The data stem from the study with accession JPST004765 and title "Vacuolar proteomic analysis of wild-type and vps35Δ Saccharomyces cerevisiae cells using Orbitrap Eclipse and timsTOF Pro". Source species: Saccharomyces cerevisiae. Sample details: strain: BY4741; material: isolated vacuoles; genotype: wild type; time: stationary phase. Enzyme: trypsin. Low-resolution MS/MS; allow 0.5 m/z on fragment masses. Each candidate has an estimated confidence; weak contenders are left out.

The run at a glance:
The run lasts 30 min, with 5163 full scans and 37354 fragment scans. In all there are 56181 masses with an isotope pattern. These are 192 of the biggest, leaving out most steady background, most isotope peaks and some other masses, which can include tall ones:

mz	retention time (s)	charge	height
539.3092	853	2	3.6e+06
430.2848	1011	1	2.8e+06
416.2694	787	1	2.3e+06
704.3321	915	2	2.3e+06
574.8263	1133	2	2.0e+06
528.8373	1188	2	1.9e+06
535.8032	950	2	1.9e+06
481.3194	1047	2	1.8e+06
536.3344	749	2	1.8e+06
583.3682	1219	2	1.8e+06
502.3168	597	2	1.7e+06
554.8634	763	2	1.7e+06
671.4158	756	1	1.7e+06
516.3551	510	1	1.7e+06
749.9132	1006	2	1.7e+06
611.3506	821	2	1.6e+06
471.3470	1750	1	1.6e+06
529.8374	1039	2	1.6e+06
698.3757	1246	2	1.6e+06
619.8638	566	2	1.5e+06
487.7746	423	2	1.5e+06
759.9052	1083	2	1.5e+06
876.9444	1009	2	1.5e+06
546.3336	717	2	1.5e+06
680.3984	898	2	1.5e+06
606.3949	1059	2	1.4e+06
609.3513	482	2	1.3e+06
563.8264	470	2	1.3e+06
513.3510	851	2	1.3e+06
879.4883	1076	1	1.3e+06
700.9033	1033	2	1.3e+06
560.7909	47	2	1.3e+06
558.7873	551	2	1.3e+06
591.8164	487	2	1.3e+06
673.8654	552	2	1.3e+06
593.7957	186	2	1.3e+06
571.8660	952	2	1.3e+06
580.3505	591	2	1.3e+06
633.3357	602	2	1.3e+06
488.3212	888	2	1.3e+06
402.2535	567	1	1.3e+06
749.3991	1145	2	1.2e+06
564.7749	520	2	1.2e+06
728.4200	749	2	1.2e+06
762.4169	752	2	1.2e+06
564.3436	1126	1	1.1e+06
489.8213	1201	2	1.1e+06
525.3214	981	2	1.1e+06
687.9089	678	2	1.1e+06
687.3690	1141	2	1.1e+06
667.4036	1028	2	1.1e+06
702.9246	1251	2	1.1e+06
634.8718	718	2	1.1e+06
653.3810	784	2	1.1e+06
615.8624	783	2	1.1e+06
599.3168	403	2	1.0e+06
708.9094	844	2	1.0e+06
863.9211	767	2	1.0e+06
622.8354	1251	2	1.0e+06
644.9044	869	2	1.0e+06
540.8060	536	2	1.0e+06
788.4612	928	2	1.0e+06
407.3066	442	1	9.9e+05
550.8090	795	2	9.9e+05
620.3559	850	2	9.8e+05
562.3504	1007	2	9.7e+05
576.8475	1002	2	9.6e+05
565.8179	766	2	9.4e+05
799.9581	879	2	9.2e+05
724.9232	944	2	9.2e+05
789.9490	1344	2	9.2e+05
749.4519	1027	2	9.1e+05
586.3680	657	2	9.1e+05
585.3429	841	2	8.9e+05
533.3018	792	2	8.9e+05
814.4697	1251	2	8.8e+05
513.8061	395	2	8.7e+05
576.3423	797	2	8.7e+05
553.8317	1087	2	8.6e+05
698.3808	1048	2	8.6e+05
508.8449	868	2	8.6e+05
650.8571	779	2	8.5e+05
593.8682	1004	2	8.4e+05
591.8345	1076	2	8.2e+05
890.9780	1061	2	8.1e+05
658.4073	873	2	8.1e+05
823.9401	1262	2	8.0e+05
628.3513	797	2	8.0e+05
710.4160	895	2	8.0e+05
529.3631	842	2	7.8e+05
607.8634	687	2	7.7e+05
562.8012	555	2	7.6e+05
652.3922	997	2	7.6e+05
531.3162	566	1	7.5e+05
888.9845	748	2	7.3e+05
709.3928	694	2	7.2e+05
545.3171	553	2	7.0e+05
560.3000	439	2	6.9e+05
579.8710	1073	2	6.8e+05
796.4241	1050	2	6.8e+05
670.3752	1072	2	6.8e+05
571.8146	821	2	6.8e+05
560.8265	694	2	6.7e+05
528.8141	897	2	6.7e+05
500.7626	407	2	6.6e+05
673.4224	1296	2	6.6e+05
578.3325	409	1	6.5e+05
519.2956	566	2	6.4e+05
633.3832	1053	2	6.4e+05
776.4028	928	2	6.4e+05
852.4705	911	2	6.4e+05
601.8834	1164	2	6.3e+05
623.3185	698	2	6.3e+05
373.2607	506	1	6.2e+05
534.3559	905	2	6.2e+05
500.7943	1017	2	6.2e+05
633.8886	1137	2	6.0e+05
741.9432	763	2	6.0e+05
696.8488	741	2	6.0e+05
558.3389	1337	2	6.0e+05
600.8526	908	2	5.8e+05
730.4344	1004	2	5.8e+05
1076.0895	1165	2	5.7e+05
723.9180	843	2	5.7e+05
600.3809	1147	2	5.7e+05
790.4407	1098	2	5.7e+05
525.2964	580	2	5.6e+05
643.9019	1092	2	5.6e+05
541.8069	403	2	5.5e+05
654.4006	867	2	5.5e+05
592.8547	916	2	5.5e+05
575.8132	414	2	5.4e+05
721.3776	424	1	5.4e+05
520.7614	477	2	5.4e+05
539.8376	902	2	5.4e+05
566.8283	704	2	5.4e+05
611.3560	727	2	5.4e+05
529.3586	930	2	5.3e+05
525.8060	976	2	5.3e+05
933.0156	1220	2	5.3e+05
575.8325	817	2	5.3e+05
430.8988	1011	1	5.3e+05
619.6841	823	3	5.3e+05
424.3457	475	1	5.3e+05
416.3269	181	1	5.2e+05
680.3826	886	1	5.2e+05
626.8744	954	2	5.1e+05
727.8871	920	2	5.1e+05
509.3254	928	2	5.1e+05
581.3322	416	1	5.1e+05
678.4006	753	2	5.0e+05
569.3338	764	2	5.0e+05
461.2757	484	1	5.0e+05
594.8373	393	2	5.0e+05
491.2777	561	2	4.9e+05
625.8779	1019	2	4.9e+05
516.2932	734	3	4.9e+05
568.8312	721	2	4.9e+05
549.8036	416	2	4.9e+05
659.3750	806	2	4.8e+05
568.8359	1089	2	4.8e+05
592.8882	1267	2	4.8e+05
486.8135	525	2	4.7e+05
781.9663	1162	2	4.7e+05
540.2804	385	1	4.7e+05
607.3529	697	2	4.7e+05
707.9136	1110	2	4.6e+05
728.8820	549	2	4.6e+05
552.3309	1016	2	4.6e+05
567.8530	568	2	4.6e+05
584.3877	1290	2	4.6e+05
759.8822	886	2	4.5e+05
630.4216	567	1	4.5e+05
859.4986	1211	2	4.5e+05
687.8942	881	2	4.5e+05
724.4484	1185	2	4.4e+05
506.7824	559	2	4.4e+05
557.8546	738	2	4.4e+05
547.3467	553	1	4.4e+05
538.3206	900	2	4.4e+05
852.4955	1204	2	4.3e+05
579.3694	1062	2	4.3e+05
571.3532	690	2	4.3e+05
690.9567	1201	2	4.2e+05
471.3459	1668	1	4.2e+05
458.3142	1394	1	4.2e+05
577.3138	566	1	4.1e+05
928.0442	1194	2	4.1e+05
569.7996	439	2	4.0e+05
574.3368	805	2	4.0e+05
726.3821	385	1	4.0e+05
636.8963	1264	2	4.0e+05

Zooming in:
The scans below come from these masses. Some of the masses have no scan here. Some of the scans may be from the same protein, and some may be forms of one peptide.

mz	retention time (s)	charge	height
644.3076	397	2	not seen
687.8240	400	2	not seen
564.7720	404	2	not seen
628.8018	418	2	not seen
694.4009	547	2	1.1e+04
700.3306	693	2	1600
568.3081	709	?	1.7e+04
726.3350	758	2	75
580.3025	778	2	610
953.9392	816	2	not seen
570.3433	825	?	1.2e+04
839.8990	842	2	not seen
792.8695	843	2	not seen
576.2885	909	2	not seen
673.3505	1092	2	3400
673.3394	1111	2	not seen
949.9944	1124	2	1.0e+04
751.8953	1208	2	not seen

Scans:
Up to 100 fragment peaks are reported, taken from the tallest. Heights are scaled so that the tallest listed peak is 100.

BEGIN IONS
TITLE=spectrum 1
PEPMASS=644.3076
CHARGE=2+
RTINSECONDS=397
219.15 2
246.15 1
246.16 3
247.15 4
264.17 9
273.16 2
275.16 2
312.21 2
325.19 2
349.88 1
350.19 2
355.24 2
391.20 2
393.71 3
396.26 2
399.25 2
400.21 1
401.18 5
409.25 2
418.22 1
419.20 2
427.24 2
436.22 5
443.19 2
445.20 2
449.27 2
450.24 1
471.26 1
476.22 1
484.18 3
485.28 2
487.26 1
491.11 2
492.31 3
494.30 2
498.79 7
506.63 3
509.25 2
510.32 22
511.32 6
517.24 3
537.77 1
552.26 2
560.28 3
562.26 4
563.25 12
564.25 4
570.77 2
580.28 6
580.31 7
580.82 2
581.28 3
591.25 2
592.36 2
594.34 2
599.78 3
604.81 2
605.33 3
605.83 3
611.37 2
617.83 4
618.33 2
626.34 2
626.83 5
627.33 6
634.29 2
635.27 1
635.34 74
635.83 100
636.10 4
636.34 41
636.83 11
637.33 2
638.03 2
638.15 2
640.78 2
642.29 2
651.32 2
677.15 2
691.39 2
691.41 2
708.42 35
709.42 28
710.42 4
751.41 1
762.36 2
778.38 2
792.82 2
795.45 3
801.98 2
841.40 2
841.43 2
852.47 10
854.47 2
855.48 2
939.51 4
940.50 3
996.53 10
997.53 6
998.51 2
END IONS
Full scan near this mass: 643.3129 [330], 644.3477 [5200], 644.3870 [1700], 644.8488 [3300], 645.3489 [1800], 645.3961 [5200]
Peptide: QYGSGSPTPTHR
Confidence: 99%
From: Uncharacterized vacuolar membrane protein YNL115C (YNL115C, P53925) (or a close relative)
Assignments: [(264.17, "a2"), (275.16, "b2-NH3"), (312.21, "y2"), (396.26, "y3-NH3"), (436.22, "b4"), (492.31, "y4-H2O"), (498.79, "y10++"), (510.32, "y4"), (511.32, "y4 M+1"), (562.26, "b6-H2O"), (563.25, "b6-NH3"), (564.25, "b6-NH3 M+1"), (580.31, "b6"), (611.37, "y5"), (635.34, "p-H2O++"), (708.42, "y6"), (795.45, "y7"), (852.47, "y8"), (939.51, "y9"), (940.50, "y9 M+1"), (996.53, "y10"), (997.53, "y10 M+1")]

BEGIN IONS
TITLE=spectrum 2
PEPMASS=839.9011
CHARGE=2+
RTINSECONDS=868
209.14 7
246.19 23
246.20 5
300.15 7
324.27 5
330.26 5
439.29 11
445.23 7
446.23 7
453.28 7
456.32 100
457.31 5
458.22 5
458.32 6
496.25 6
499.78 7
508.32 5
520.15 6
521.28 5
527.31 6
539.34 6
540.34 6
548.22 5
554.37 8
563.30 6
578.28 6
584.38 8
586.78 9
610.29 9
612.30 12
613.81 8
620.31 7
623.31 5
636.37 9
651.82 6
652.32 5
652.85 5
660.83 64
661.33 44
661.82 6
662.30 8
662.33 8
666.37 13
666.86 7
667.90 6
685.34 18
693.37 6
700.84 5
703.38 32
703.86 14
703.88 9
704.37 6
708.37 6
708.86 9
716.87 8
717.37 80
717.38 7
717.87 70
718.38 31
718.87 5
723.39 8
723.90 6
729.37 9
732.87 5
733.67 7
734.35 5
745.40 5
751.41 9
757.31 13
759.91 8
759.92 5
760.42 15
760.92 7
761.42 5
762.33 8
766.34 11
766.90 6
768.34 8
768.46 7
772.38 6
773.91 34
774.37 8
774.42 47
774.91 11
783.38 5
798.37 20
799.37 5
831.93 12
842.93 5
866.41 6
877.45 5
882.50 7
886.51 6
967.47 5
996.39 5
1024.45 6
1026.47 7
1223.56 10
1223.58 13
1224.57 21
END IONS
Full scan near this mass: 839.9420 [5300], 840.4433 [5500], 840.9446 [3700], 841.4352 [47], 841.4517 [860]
Peptide: TDIDSEHPEAQPLLN
Confidence: 99%
From: Uncharacterized vacuolar membrane protein YNL115C (YNL115C, P53925) (or a close relative)
Assignments: [(246.19, "y2"), (330.26, "b3"), (439.29, "y4-NH3"), (445.23, "b4"), (456.32, "y4"), (457.31, "y4 M+1"), (584.38, "y5"), (612.30, "b11++"), (660.83, "b12++"), (661.33, "b6"), (666.37, "y12-H2O++"), (717.37, "b13++"), (773.91, "b14++"), (798.37, "b7"), (799.37, "b7 M+1"), (877.45, "b8-H2O"), (1024.45, "b9"), (1223.58, "b11")]

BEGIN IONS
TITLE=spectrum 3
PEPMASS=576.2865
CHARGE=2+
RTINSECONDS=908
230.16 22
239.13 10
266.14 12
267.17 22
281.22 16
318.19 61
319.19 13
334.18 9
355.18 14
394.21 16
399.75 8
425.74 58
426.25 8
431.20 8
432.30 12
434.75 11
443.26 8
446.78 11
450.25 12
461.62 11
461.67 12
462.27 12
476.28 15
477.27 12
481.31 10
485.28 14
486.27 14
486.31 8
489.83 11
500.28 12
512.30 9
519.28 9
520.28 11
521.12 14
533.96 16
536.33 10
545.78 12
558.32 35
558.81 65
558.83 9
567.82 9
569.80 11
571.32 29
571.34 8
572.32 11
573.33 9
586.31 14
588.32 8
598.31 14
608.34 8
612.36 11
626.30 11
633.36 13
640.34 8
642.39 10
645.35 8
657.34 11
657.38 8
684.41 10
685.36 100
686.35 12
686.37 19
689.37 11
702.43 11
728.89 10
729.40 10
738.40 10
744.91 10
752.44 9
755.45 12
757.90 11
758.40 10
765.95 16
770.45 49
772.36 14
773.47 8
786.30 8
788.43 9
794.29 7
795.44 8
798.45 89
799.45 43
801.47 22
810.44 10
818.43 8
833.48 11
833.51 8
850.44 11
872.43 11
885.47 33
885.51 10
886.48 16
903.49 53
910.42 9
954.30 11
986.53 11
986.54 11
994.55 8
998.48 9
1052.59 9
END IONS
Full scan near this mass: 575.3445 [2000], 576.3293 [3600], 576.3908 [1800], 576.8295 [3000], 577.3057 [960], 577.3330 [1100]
Peptide: RIDDANISTF
Confidence: 98%
From: Uncharacterized vacuolar membrane protein YNL115C (YNL115C, P53925) (or a close relative)
Assignments: [(267.17, "y2"), (500.28, "b4"), (571.32, "b5"), (657.38, "a6"), (685.36, "b6"), (686.35, "b6 M+1"), (798.45, "b7"), (799.45, "b7 M+1"), (885.47, "b8"), (986.53, "b9")]

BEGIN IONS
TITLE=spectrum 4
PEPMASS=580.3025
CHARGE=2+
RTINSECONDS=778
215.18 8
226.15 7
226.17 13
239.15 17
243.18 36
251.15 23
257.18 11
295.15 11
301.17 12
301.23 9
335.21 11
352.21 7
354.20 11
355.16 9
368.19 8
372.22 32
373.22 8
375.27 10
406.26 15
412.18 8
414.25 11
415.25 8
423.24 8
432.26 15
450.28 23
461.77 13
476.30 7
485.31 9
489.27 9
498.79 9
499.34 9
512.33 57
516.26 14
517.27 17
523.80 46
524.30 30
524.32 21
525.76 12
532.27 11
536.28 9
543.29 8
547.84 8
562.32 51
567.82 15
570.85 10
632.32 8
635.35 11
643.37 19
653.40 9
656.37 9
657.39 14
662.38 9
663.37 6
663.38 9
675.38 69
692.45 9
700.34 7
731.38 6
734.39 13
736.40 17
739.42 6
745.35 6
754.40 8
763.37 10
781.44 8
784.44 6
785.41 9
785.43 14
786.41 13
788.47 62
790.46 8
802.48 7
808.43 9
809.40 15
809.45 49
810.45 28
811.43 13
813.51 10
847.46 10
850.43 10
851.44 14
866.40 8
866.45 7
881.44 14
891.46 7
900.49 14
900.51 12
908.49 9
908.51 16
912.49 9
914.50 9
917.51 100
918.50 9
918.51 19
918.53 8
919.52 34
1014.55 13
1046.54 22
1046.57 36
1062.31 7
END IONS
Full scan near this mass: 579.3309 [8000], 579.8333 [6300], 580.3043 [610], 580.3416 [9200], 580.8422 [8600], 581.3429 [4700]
Peptide: IEELYHLDK
Confidence: 99%
From: Uncharacterized vacuolar membrane protein YNL115C (YNL115C, P53925) (or a close relative)
Assignments: [(215.18, "a2"), (226.15, "b2-NH3"), (243.18, "b2"), (354.20, "b3-H2O"), (372.22, "b3"), (373.22, "b3 M+1"), (375.27, "y3"), (485.31, "b4"), (512.33, "y4"), (523.80, "y8++"), (657.39, "y5-H2O"), (675.38, "y5"), (785.43, "b6"), (788.47, "y6"), (900.49, "y7-NH3"), (917.51, "y7"), (918.50, "y7 M+1"), (1046.57, "y8")]

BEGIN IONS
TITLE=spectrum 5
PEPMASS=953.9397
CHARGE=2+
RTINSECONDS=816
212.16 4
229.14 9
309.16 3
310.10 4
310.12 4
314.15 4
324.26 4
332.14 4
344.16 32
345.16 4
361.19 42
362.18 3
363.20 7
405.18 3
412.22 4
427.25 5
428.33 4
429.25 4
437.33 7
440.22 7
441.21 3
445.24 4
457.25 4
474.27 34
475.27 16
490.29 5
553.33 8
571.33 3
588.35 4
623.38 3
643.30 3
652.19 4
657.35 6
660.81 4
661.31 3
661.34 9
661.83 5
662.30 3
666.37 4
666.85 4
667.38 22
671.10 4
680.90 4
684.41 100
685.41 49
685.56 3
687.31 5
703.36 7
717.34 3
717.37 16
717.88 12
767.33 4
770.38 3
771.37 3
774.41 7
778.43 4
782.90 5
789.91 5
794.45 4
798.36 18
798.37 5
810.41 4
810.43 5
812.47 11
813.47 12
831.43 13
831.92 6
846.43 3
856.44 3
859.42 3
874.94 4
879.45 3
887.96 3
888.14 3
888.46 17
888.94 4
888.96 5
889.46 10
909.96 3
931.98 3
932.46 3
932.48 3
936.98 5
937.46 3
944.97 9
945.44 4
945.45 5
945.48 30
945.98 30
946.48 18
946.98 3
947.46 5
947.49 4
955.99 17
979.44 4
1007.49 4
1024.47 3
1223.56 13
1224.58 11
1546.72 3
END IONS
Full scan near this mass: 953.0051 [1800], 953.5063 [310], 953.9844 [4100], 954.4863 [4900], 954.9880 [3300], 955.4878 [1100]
Relative to scan 2, the neutral mass is about 228.08 Da heavier. Recurring here: that scan's b4, b6, b7, b9, b11 and b13++. Moved by the same mass: scan 2's y2 to 474.27 (y4 here), y4 to 684.41 (y6 here), y5 to 812.47 (y7 here).
Peptide: TDIDSEHPEAQPLLNNN
Confidence: 98%
From: Uncharacterized vacuolar membrane protein YNL115C (YNL115C, P53925) (or a close relative)
Assignments: [(229.14, "y2-H2O"), (344.16, "y3-NH3"), (361.19, "y3"), (362.18, "y3 M+1"), (427.25, "b4-H2O"), (445.24, "b4"), (457.25, "y4-NH3"), (474.27, "y4"), (643.30, "b6-H2O"), (661.34, "b6"), (666.37, "y6-H2O"), (667.38, "y6-NH3"), (684.41, "y6"), (685.41, "y6 M+1"), (717.37, "b13++"), (770.38, "a7"), (794.45, "y7-H2O"), (798.36, "b7"), (812.47, "y7"), (944.97, "p-H2O++"), (1024.47, "b9"), (1223.56, "b11"), (1224.58, "b11 M+1"), (1546.72, "b14")]

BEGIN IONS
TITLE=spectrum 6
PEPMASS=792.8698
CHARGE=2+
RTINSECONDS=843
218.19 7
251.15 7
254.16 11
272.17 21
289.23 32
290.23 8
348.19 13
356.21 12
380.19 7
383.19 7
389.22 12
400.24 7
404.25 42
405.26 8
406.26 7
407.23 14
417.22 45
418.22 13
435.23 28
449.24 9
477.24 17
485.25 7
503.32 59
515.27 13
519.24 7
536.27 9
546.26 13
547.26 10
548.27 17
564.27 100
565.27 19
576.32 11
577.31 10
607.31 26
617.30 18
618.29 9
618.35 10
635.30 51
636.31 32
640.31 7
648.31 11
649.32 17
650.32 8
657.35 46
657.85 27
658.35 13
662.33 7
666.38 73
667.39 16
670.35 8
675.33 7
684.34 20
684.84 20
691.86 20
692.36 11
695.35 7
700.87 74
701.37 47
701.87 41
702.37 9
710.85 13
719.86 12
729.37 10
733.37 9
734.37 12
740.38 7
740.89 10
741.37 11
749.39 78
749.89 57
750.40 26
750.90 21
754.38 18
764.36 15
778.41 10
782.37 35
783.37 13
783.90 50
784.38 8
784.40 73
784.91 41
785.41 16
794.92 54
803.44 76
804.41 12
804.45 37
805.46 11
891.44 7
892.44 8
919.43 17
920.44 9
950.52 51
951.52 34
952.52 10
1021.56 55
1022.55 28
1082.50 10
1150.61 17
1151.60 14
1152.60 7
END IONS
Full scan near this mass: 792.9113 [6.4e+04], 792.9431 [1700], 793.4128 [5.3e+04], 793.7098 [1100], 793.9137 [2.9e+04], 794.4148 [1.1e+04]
Peptide: SPSYEAFHYVDAAK
Confidence: 99%
From: Uncharacterized vacuolar membrane protein YNL115C (YNL115C, P53925) (or a close relative)
Assignments: [(218.19, "y2"), (254.16, "b3-H2O"), (272.17, "b3"), (289.23, "y3"), (404.25, "y4"), (405.26, "y4 M+1"), (407.23, "a4"), (417.22, "b4-H2O"), (418.22, "b4-H2O M+1"), (435.23, "b4"), (485.25, "y5-H2O"), (503.32, "y5"), (536.27, "a5"), (546.26, "b5-H2O"), (564.27, "b5"), (565.27, "b5 M+1"), (607.31, "a6"), (617.30, "b6-H2O"), (618.29, "b6-H2O M+1"), (635.30, "b6"), (657.35, "y11++"), (666.38, "y6"), (667.39, "y6 M+1"), (700.87, "y12++"), (740.38, "y13-H2O++"), (749.39, "y13++"), (754.38, "a7"), (764.36, "b7-H2O"), (782.37, "b7"), (783.37, "b7 M+1"), (783.90, "p-H2O++"), (803.44, "y7"), (804.41, "y7 M+1"), (891.44, "a8"), (919.43, "b8"), (920.44, "b8 M+1"), (950.52, "y8"), (951.52, "y8 M+1"), (1021.56, "y9"), (1022.55, "y9 M+1"), (1082.50, "b9"), (1150.61, "y10"), (1151.60, "y10 M+1")]

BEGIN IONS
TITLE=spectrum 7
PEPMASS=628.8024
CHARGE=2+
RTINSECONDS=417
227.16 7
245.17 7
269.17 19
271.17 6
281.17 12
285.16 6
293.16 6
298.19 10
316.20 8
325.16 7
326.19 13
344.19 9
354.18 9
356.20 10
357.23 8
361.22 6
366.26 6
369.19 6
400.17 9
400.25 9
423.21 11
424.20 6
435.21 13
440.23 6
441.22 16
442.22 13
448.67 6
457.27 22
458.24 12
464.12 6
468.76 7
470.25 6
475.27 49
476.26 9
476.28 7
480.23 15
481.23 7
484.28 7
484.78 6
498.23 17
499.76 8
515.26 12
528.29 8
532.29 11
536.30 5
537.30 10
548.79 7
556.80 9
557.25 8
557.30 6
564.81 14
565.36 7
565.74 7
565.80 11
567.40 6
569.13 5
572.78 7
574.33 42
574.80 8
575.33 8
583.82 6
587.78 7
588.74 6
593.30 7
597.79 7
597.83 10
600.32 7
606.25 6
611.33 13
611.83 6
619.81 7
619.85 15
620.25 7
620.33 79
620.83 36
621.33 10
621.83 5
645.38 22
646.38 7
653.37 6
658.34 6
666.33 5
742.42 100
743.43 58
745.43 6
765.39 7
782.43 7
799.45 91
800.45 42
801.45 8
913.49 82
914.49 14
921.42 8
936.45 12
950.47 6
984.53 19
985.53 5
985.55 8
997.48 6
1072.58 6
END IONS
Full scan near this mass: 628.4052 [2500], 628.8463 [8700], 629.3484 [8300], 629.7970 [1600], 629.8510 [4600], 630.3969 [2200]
Peptide: GAGSANGPAVNEGR
Confidence: 99%
From: Uncharacterized vacuolar membrane protein YNL115C (YNL115C, P53925) (or a close relative)
Assignments: [(245.17, "a4"), (316.20, "a5"), (326.19, "b5-H2O"), (344.19, "b5"), (361.22, "y3"), (400.17, "y8++"), (440.23, "b6-H2O"), (441.22, "b6-NH3"), (457.27, "y4-H2O or y9++"), (475.27, "y4"), (476.26, "y4 M+1"), (498.23, "b7-NH3"), (515.26, "b7"), (536.30, "y11++"), (557.30, "y5-NH3"), (564.81, "y12++"), (574.33, "y5"), (619.85, "p-H2O++"), (645.38, "y6"), (646.38, "y6 M+1"), (666.33, "b9-NH3"), (742.42, "y7"), (743.43, "y7 M+1"), (765.39, "b10-NH3"), (799.45, "y8"), (800.45, "y8 M+1"), (913.49, "y9"), (914.49, "y9 M+1"), (984.53, "y10"), (985.53, "y10 M+1"), (997.48, "a12")]

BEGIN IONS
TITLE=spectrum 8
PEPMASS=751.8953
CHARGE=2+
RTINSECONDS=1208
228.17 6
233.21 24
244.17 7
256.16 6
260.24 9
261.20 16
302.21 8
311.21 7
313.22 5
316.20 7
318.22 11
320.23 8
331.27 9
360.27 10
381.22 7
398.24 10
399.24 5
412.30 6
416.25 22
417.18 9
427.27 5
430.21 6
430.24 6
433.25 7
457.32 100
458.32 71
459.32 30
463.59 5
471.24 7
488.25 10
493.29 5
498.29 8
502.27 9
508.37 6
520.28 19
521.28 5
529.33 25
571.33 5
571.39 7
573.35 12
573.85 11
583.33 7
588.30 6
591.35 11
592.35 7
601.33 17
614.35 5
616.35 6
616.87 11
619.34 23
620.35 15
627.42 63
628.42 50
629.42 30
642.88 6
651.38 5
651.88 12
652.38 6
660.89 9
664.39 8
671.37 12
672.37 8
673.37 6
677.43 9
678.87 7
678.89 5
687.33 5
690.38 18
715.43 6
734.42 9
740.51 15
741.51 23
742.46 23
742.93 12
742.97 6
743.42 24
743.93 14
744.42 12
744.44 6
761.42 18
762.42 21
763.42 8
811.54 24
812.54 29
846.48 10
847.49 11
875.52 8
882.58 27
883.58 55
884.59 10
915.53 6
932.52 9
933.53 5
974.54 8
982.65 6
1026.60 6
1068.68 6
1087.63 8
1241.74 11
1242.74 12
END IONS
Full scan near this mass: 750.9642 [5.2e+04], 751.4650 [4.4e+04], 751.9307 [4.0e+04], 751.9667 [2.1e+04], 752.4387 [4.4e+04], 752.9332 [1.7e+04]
Peptide: SLTNLQDDWVAIK
Confidence: 90%
From: Myosin-5 (MYO5, Q04439)
Assignments: [(260.24, "y2"), (302.21, "b3"), (313.22, "y3-H2O"), (331.27, "y3"), (398.24, "b4-H2O"), (412.30, "y4-H2O"), (416.25, "b4"), (417.18, "b4 M+1"), (430.21, "y4"), (529.33, "b5"), (601.33, "y10++"), (616.35, "y5"), (651.88, "y11++"), (742.93, "p-H2O++"), (846.48, "y7"), (974.54, "y8"), (1087.63, "y9")]

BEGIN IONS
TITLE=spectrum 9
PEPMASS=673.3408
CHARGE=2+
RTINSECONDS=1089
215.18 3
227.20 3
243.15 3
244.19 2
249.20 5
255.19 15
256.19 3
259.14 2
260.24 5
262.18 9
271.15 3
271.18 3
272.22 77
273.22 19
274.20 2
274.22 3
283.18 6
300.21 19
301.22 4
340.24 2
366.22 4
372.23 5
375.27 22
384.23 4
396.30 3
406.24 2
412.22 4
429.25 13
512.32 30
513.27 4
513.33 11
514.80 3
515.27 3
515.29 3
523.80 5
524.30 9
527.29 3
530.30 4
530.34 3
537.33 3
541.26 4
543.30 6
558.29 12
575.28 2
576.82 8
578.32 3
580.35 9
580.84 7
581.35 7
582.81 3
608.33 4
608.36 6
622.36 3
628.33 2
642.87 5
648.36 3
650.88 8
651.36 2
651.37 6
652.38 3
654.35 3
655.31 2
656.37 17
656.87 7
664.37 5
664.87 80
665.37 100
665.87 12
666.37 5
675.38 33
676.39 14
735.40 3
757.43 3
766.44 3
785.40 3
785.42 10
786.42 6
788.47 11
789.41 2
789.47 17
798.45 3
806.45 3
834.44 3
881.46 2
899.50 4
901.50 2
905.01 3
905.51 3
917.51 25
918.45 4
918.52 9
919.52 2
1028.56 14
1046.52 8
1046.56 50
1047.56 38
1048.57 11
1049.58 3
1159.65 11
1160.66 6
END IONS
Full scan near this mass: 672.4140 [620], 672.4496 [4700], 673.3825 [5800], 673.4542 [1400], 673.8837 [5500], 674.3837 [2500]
Relative to scan 4, this peptide measures about 186.08 Da heavier. Recurring here: scan 4's y3, y4, y5, y6, y7 and y8. Moved by the same mass: scan 4's b2 to 429.25 (b3 here), b3 to 558.29 (b4 here).
Peptide: WIEELYHLDK
Confidence: 99%
From: Uncharacterized vacuolar membrane protein YNL115C (YNL115C, P53925) (or a close relative)
Assignments: [(262.18, "y2"), (272.22, "a2"), (300.21, "b2"), (375.27, "y3"), (429.25, "b3"), (512.32, "y4"), (513.27, "y4 M+1"), (530.30, "a4"), (558.29, "b4"), (580.35, "y9++"), (675.38, "y5"), (676.39, "y5 M+1"), (788.47, "y6"), (789.41, "y6 M+1"), (806.45, "a6"), (834.44, "b6"), (899.50, "y7-H2O"), (917.51, "y7"), (918.45, "y7 M+1"), (1028.56, "y8-H2O"), (1046.56, "y8"), (1047.56, "y8 M+1"), (1159.65, "y9"), (1160.66, "y9 M+1")]

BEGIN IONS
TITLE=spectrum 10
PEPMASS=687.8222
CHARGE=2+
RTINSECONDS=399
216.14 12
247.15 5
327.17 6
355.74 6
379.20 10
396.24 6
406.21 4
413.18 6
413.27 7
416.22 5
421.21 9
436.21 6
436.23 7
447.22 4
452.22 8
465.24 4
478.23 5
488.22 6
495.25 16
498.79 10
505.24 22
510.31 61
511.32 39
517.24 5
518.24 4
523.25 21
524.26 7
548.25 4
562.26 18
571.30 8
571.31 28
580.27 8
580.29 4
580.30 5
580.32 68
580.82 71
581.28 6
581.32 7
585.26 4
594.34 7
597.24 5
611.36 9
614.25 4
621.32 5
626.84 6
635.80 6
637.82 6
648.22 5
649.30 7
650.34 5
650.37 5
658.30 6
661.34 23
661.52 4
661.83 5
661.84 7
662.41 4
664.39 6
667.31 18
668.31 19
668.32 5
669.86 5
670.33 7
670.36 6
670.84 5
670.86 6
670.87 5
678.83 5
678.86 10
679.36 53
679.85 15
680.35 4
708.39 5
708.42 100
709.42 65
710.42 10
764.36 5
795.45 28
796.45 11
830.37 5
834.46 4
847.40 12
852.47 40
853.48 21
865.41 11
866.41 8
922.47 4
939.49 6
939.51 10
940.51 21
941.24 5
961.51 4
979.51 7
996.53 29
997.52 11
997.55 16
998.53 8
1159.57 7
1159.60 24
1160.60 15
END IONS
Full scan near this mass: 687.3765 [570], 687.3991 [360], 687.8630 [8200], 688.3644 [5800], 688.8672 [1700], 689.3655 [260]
Against scan 1, the neutral mass is about 87.03 Da heavier. Recurring here: that scan's y4, y5, y6, y7, y8, y9, y10 and y10++. Shifted by that mass: that scan's b4 to 523.25 (b5 here), b6 to 667.31 (b7 here).
Peptide: SQYGSGSPTPTHR
Confidence: 99%
From: Uncharacterized vacuolar membrane protein YNL115C (YNL115C, P53925) (or a close relative)
Assignments: [(216.14, "b2"), (379.20, "b3"), (396.24, "y3-NH3"), (413.27, "y3"), (436.23, "b4"), (495.25, "a5"), (498.79, "y10++"), (505.24, "b5-H2O"), (510.31, "y4"), (523.25, "b5"), (524.26, "b5 M+1"), (562.26, "b6-H2O"), (571.31, "y11-H2O++"), (580.32, "b6"), (594.34, "y5-NH3"), (611.36, "y5"), (649.30, "b7-H2O"), (667.31, "b7"), (678.86, "p-H2O++"), (708.42, "y6"), (764.36, "b8"), (795.45, "y7"), (796.45, "y7 M+1"), (834.46, "y8-H2O"), (847.40, "b9-H2O"), (852.47, "y8"), (853.48, "y8 M+1"), (865.41, "b9"), (922.47, "y9-NH3"), (939.51, "y9"), (979.51, "y10-NH3"), (996.53, "y10"), (997.52, "y10 M+1"), (1159.60, "y11"), (1160.60, "y11 M+1")]

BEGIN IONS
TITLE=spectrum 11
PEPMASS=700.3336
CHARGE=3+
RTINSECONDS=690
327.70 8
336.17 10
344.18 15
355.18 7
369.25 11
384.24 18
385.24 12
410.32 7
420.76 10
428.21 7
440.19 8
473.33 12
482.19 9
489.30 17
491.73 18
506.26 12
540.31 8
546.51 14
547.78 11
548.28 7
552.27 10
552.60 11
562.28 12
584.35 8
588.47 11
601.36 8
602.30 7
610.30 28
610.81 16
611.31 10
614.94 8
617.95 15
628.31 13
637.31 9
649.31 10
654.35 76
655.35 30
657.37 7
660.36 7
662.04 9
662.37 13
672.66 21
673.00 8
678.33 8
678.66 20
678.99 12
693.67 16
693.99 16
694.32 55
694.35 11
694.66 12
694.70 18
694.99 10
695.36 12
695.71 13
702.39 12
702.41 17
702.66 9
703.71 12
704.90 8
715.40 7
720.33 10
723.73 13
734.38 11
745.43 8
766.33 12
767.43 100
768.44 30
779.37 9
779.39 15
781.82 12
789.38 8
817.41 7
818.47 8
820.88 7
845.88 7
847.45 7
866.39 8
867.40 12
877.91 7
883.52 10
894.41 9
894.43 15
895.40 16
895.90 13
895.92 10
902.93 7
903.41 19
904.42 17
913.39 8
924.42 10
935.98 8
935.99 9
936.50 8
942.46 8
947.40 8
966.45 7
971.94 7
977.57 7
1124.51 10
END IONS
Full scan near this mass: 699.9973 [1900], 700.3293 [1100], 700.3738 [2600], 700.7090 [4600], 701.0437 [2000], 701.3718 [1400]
Peptide: DIDSEHPEAQPLLNNNHR
Confidence: 99%
From: Uncharacterized vacuolar membrane protein YNL115C (YNL115C, P53925) (or a close relative)
Assignments: [(344.18, "b3"), (540.31, "y4"), (610.30, "b11++"), (654.35, "y5"), (655.35, "y5 M+1"), (694.32, "p-H2O+++"), (767.43, "y6"), (768.44, "y6 M+1"), (894.43, "b16++"), (935.99, "y16++"), (977.57, "y8")]

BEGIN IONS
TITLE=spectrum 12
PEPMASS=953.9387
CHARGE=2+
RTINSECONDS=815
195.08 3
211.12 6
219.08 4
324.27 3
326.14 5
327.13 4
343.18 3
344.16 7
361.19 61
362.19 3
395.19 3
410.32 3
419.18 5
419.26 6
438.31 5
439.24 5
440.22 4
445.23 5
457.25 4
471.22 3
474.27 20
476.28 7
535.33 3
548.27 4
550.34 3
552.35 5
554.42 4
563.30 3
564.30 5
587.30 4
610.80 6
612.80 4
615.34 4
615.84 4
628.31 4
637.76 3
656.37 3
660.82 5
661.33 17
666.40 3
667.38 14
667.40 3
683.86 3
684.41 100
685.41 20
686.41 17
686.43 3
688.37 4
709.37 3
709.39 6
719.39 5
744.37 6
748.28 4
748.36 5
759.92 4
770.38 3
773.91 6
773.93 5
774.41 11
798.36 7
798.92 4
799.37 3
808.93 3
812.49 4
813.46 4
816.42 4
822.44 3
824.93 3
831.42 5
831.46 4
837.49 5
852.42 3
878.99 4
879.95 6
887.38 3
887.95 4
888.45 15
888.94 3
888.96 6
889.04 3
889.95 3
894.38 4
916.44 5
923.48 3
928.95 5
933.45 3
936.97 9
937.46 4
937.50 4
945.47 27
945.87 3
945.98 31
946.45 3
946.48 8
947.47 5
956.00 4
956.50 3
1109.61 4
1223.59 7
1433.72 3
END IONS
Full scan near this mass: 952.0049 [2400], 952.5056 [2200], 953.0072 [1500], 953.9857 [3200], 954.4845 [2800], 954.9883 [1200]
Same precursor as scan 5 and at about the same time. The peaks in common include that scan's b4, b6, b7, b11, y3, y4, y6 and y7.
Peptide: TDIDSEHPEAQPLLNNN
Confidence: 99%
From: Uncharacterized vacuolar membrane protein YNL115C (YNL115C, P53925) (or a close relative)
Assignments: [(343.18, "y3-H2O"), (344.16, "y3-NH3"), (361.19, "y3"), (362.19, "y3 M+1"), (445.23, "b4"), (457.25, "y4-NH3"), (474.27, "y4"), (587.30, "y5"), (661.33, "b6"), (666.40, "y6-H2O"), (667.38, "y6-NH3"), (684.41, "y6"), (685.41, "y6 M+1"), (770.38, "a7"), (798.36, "b7"), (812.49, "y7"), (1109.61, "y10"), (1223.59, "b11"), (1433.72, "b13")]

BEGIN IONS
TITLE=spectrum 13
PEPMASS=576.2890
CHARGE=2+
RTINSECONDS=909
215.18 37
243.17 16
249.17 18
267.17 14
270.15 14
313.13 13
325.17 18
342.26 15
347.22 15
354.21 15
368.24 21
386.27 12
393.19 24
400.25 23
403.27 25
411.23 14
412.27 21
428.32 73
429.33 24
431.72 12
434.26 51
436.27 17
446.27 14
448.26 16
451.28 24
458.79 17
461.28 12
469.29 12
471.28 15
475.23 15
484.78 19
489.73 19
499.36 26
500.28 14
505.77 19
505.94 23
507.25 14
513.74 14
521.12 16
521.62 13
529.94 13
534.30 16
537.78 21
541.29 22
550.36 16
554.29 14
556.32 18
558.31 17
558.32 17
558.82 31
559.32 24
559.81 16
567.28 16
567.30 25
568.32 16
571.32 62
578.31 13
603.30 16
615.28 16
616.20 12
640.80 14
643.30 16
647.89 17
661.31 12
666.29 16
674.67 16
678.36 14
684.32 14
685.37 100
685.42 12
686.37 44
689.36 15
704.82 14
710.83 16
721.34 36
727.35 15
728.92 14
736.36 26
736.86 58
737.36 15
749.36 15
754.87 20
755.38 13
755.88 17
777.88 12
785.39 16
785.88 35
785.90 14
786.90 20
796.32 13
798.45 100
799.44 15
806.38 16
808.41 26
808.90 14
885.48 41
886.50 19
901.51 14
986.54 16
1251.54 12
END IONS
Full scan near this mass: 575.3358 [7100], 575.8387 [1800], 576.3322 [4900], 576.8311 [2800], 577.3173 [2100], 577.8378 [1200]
Same precursor as scan 3 and at about the same time. Recurring here: that scan's b5, b6, b7, b8, b9 and y2.
Peptide: RIDDANISTF
Confidence: 99%
From: Uncharacterized vacuolar membrane protein YNL115C (YNL115C, P53925) (or a close relative)
Assignments: [(249.17, "y2-H2O"), (267.17, "y2"), (270.15, "b2"), (354.21, "y3"), (368.24, "b3-NH3"), (554.29, "b5-NH3"), (567.30, "p-H2O++"), (571.32, "b5"), (685.37, "b6"), (798.45, "b7"), (799.44, "b7 M+1"), (885.48, "b8"), (886.50, "b8 M+1"), (986.54, "b9")]

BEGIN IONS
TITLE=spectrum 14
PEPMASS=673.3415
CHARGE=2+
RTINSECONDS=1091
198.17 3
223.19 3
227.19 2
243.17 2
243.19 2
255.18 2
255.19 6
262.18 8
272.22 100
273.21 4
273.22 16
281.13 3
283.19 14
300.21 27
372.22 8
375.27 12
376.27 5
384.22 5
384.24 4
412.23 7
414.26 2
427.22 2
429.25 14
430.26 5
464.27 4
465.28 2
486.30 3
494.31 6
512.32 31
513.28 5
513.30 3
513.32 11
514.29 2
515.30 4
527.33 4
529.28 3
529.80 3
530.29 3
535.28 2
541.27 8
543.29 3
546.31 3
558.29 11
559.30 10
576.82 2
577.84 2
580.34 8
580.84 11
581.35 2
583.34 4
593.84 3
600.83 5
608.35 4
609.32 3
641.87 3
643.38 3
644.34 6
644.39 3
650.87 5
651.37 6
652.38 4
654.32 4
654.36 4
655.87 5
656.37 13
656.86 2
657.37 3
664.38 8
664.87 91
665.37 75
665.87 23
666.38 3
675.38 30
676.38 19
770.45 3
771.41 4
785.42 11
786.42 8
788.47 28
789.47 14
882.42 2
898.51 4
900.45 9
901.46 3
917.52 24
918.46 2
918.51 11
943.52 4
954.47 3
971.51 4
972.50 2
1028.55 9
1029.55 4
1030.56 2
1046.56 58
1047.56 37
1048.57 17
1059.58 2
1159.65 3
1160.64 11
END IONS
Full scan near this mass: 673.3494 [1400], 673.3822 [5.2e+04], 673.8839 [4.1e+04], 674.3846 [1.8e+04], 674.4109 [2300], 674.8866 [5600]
Same precursor as scan 9 and at about the same time. Recurring here: scan 9's y3, y4, y5, y6, y7, y8, y9 and y9++.
Peptide: WIEELYHLDK
Confidence: 99%
From: Uncharacterized vacuolar membrane protein YNL115C (YNL115C, P53925) (or a close relative)
Assignments: [(262.18, "y2"), (272.22, "a2"), (283.19, "b2-NH3"), (300.21, "b2"), (375.27, "y3"), (429.25, "b3"), (430.26, "b3 M+1"), (494.31, "y4-H2O"), (512.32, "y4"), (513.28, "y4 M+1"), (558.29, "b4"), (580.34, "y9++"), (643.38, "a5"), (664.38, "p-H2O++"), (675.38, "y5"), (770.45, "y6-H2O"), (771.41, "y6-NH3"), (788.47, "y6"), (789.47, "y6 M+1"), (900.45, "y7-NH3"), (901.46, "y7-NH3 M+1"), (917.52, "y7"), (918.46, "y7 M+1"), (943.52, "a7"), (971.51, "b7"), (972.50, "b7 M+1"), (1028.55, "y8-H2O"), (1046.56, "y8"), (1047.56, "y8 M+1"), (1159.65, "y9")]

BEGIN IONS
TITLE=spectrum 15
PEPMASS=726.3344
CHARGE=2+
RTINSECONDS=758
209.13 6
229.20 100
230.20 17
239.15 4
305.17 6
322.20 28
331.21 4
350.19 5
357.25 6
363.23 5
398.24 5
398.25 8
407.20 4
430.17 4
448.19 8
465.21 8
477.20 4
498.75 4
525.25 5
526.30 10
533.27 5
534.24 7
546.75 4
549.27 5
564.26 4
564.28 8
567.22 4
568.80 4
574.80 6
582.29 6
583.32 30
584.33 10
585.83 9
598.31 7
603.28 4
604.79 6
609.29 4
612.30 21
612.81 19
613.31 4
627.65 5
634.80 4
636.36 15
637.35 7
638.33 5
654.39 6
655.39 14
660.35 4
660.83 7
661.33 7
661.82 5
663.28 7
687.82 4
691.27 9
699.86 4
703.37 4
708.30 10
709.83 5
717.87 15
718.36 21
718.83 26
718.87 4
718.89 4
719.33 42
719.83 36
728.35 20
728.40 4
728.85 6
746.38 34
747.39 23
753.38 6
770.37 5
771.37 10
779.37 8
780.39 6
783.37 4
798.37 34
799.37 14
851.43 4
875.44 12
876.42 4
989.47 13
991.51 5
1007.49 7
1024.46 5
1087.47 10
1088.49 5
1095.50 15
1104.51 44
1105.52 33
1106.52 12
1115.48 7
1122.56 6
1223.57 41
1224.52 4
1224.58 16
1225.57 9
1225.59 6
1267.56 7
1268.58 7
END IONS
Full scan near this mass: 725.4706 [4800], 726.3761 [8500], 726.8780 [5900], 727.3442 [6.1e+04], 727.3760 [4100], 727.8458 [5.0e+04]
Relative to scan 2, the neutral mass is about 227.13 Da lighter. Shared peaks include scan 2's b6, b7, b9, b11 and b11++. Moved by the same mass: scan 2's y4 to 229.20 (y2 here), y5 to 357.25 (y3 here).
Peptide: TDIDSEHPEAQPL
Confidence: 99%
From: Uncharacterized vacuolar membrane protein YNL115C (YNL115C, P53925) (or a close relative)
Assignments: [(229.20, "y2"), (357.25, "y3"), (448.19, "b8++"), (612.30, "b11++"), (636.36, "y6-H2O"), (654.39, "y6"), (661.33, "b6"), (798.37, "b7"), (799.37, "b7 M+1"), (989.47, "y9-H2O"), (1007.49, "y9"), (1024.46, "b9"), (1095.50, "b10"), (1122.56, "y10"), (1223.57, "b11"), (1224.52, "b11 M+1")]

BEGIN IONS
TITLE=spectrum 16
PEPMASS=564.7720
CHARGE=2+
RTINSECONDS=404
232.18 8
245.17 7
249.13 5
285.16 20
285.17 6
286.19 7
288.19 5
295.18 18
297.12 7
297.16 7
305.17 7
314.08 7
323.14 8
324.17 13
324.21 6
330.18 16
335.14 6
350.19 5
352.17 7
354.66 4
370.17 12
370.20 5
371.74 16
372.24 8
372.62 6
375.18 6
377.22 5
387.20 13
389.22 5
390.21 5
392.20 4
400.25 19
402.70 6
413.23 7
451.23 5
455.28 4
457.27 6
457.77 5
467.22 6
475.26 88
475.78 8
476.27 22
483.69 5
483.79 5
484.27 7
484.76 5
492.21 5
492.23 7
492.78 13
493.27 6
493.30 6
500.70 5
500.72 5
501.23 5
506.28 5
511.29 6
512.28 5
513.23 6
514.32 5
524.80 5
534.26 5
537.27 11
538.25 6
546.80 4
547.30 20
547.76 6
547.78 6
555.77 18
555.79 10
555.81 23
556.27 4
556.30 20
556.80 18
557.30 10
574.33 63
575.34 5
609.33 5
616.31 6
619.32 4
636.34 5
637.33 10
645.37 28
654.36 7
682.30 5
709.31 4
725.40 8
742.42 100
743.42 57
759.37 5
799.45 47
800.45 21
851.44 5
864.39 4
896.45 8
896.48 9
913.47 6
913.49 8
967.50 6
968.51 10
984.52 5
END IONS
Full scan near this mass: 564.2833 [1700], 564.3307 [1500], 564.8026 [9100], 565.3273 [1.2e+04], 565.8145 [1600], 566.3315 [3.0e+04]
Compared with scan 7, this peptide measures about 128.06 Da lighter. Recurring here: that scan's y4, y5, y6, y7, y8, y8++, y9 and y10. Moved by the same mass: that scan's b7 to 387.20 (b5 here).
Peptide: GSANGPAVNEGR
Confidence: 99%
From: Uncharacterized vacuolar membrane protein YNL115C (YNL115C, P53925) (or a close relative)
Assignments: [(232.18, "y2"), (330.18, "b4"), (370.17, "b5-NH3"), (371.74, "y7++"), (387.20, "b5"), (400.25, "y8++"), (467.22, "b6-NH3"), (475.26, "y4"), (484.27, "b6"), (492.78, "y10++"), (537.27, "b7-H2O"), (555.81, "p-H2O++"), (574.33, "y5"), (575.34, "y5 M+1"), (636.34, "b8-H2O"), (637.33, "b8-NH3"), (645.37, "y6"), (654.36, "b8"), (725.40, "y7-NH3"), (742.42, "y7"), (743.42, "y7 M+1"), (799.45, "y8"), (800.45, "y8 M+1"), (896.48, "y9-NH3"), (913.49, "y9"), (967.50, "y10-NH3"), (984.52, "y10")]

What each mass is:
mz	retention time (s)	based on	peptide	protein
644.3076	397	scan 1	QYGSGSPTPTHR	YNL115C (or a close relative)
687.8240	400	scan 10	SQYGSGSPTPTHR	YNL115C (or a close relative)
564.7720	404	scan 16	GSANGPAVNEGR	YNL115C (or a close relative)
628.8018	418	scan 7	GAGSANGPAVNEGR	YNL115C (or a close relative)
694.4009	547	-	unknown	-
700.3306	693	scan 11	DIDSEHPEAQPLLNNNHR	YNL115C (or a close relative)
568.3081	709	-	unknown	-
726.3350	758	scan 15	TDIDSEHPEAQPL	YNL115C (or a close relative)
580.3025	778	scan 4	IEELYHLDK	YNL115C (or a close relative)
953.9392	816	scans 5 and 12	TDIDSEHPEAQPLLNNN	YNL115C (or a close relative)
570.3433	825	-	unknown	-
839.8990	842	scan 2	TDIDSEHPEAQPLLN	YNL115C (or a close relative)
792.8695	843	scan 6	SPSYEAFHYVDAAK	YNL115C (or a close relative)
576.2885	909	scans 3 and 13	RIDDANISTF	YNL115C (or a close relative)
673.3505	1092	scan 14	WIEELYHLDK	YNL115C (or a close relative)
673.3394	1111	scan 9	WIEELYHLDK	YNL115C (or a close relative)
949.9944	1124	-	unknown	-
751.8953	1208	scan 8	SLTNLQDDWVAIK	MYO5

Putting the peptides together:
- Scans 1, 2, 3, 4, 5, 6, 7, 9, 10, 11, 12, 13, 14, 15 and 16: 12 peptides of Uncharacterized vacuolar membrane protein YNL115C (YNL115C, P53925). These scans cover residues 18-36, 39-52, 215-224, 238-250, 307-320 and 366-375 of its 644 residues. Each could also come from a close relative.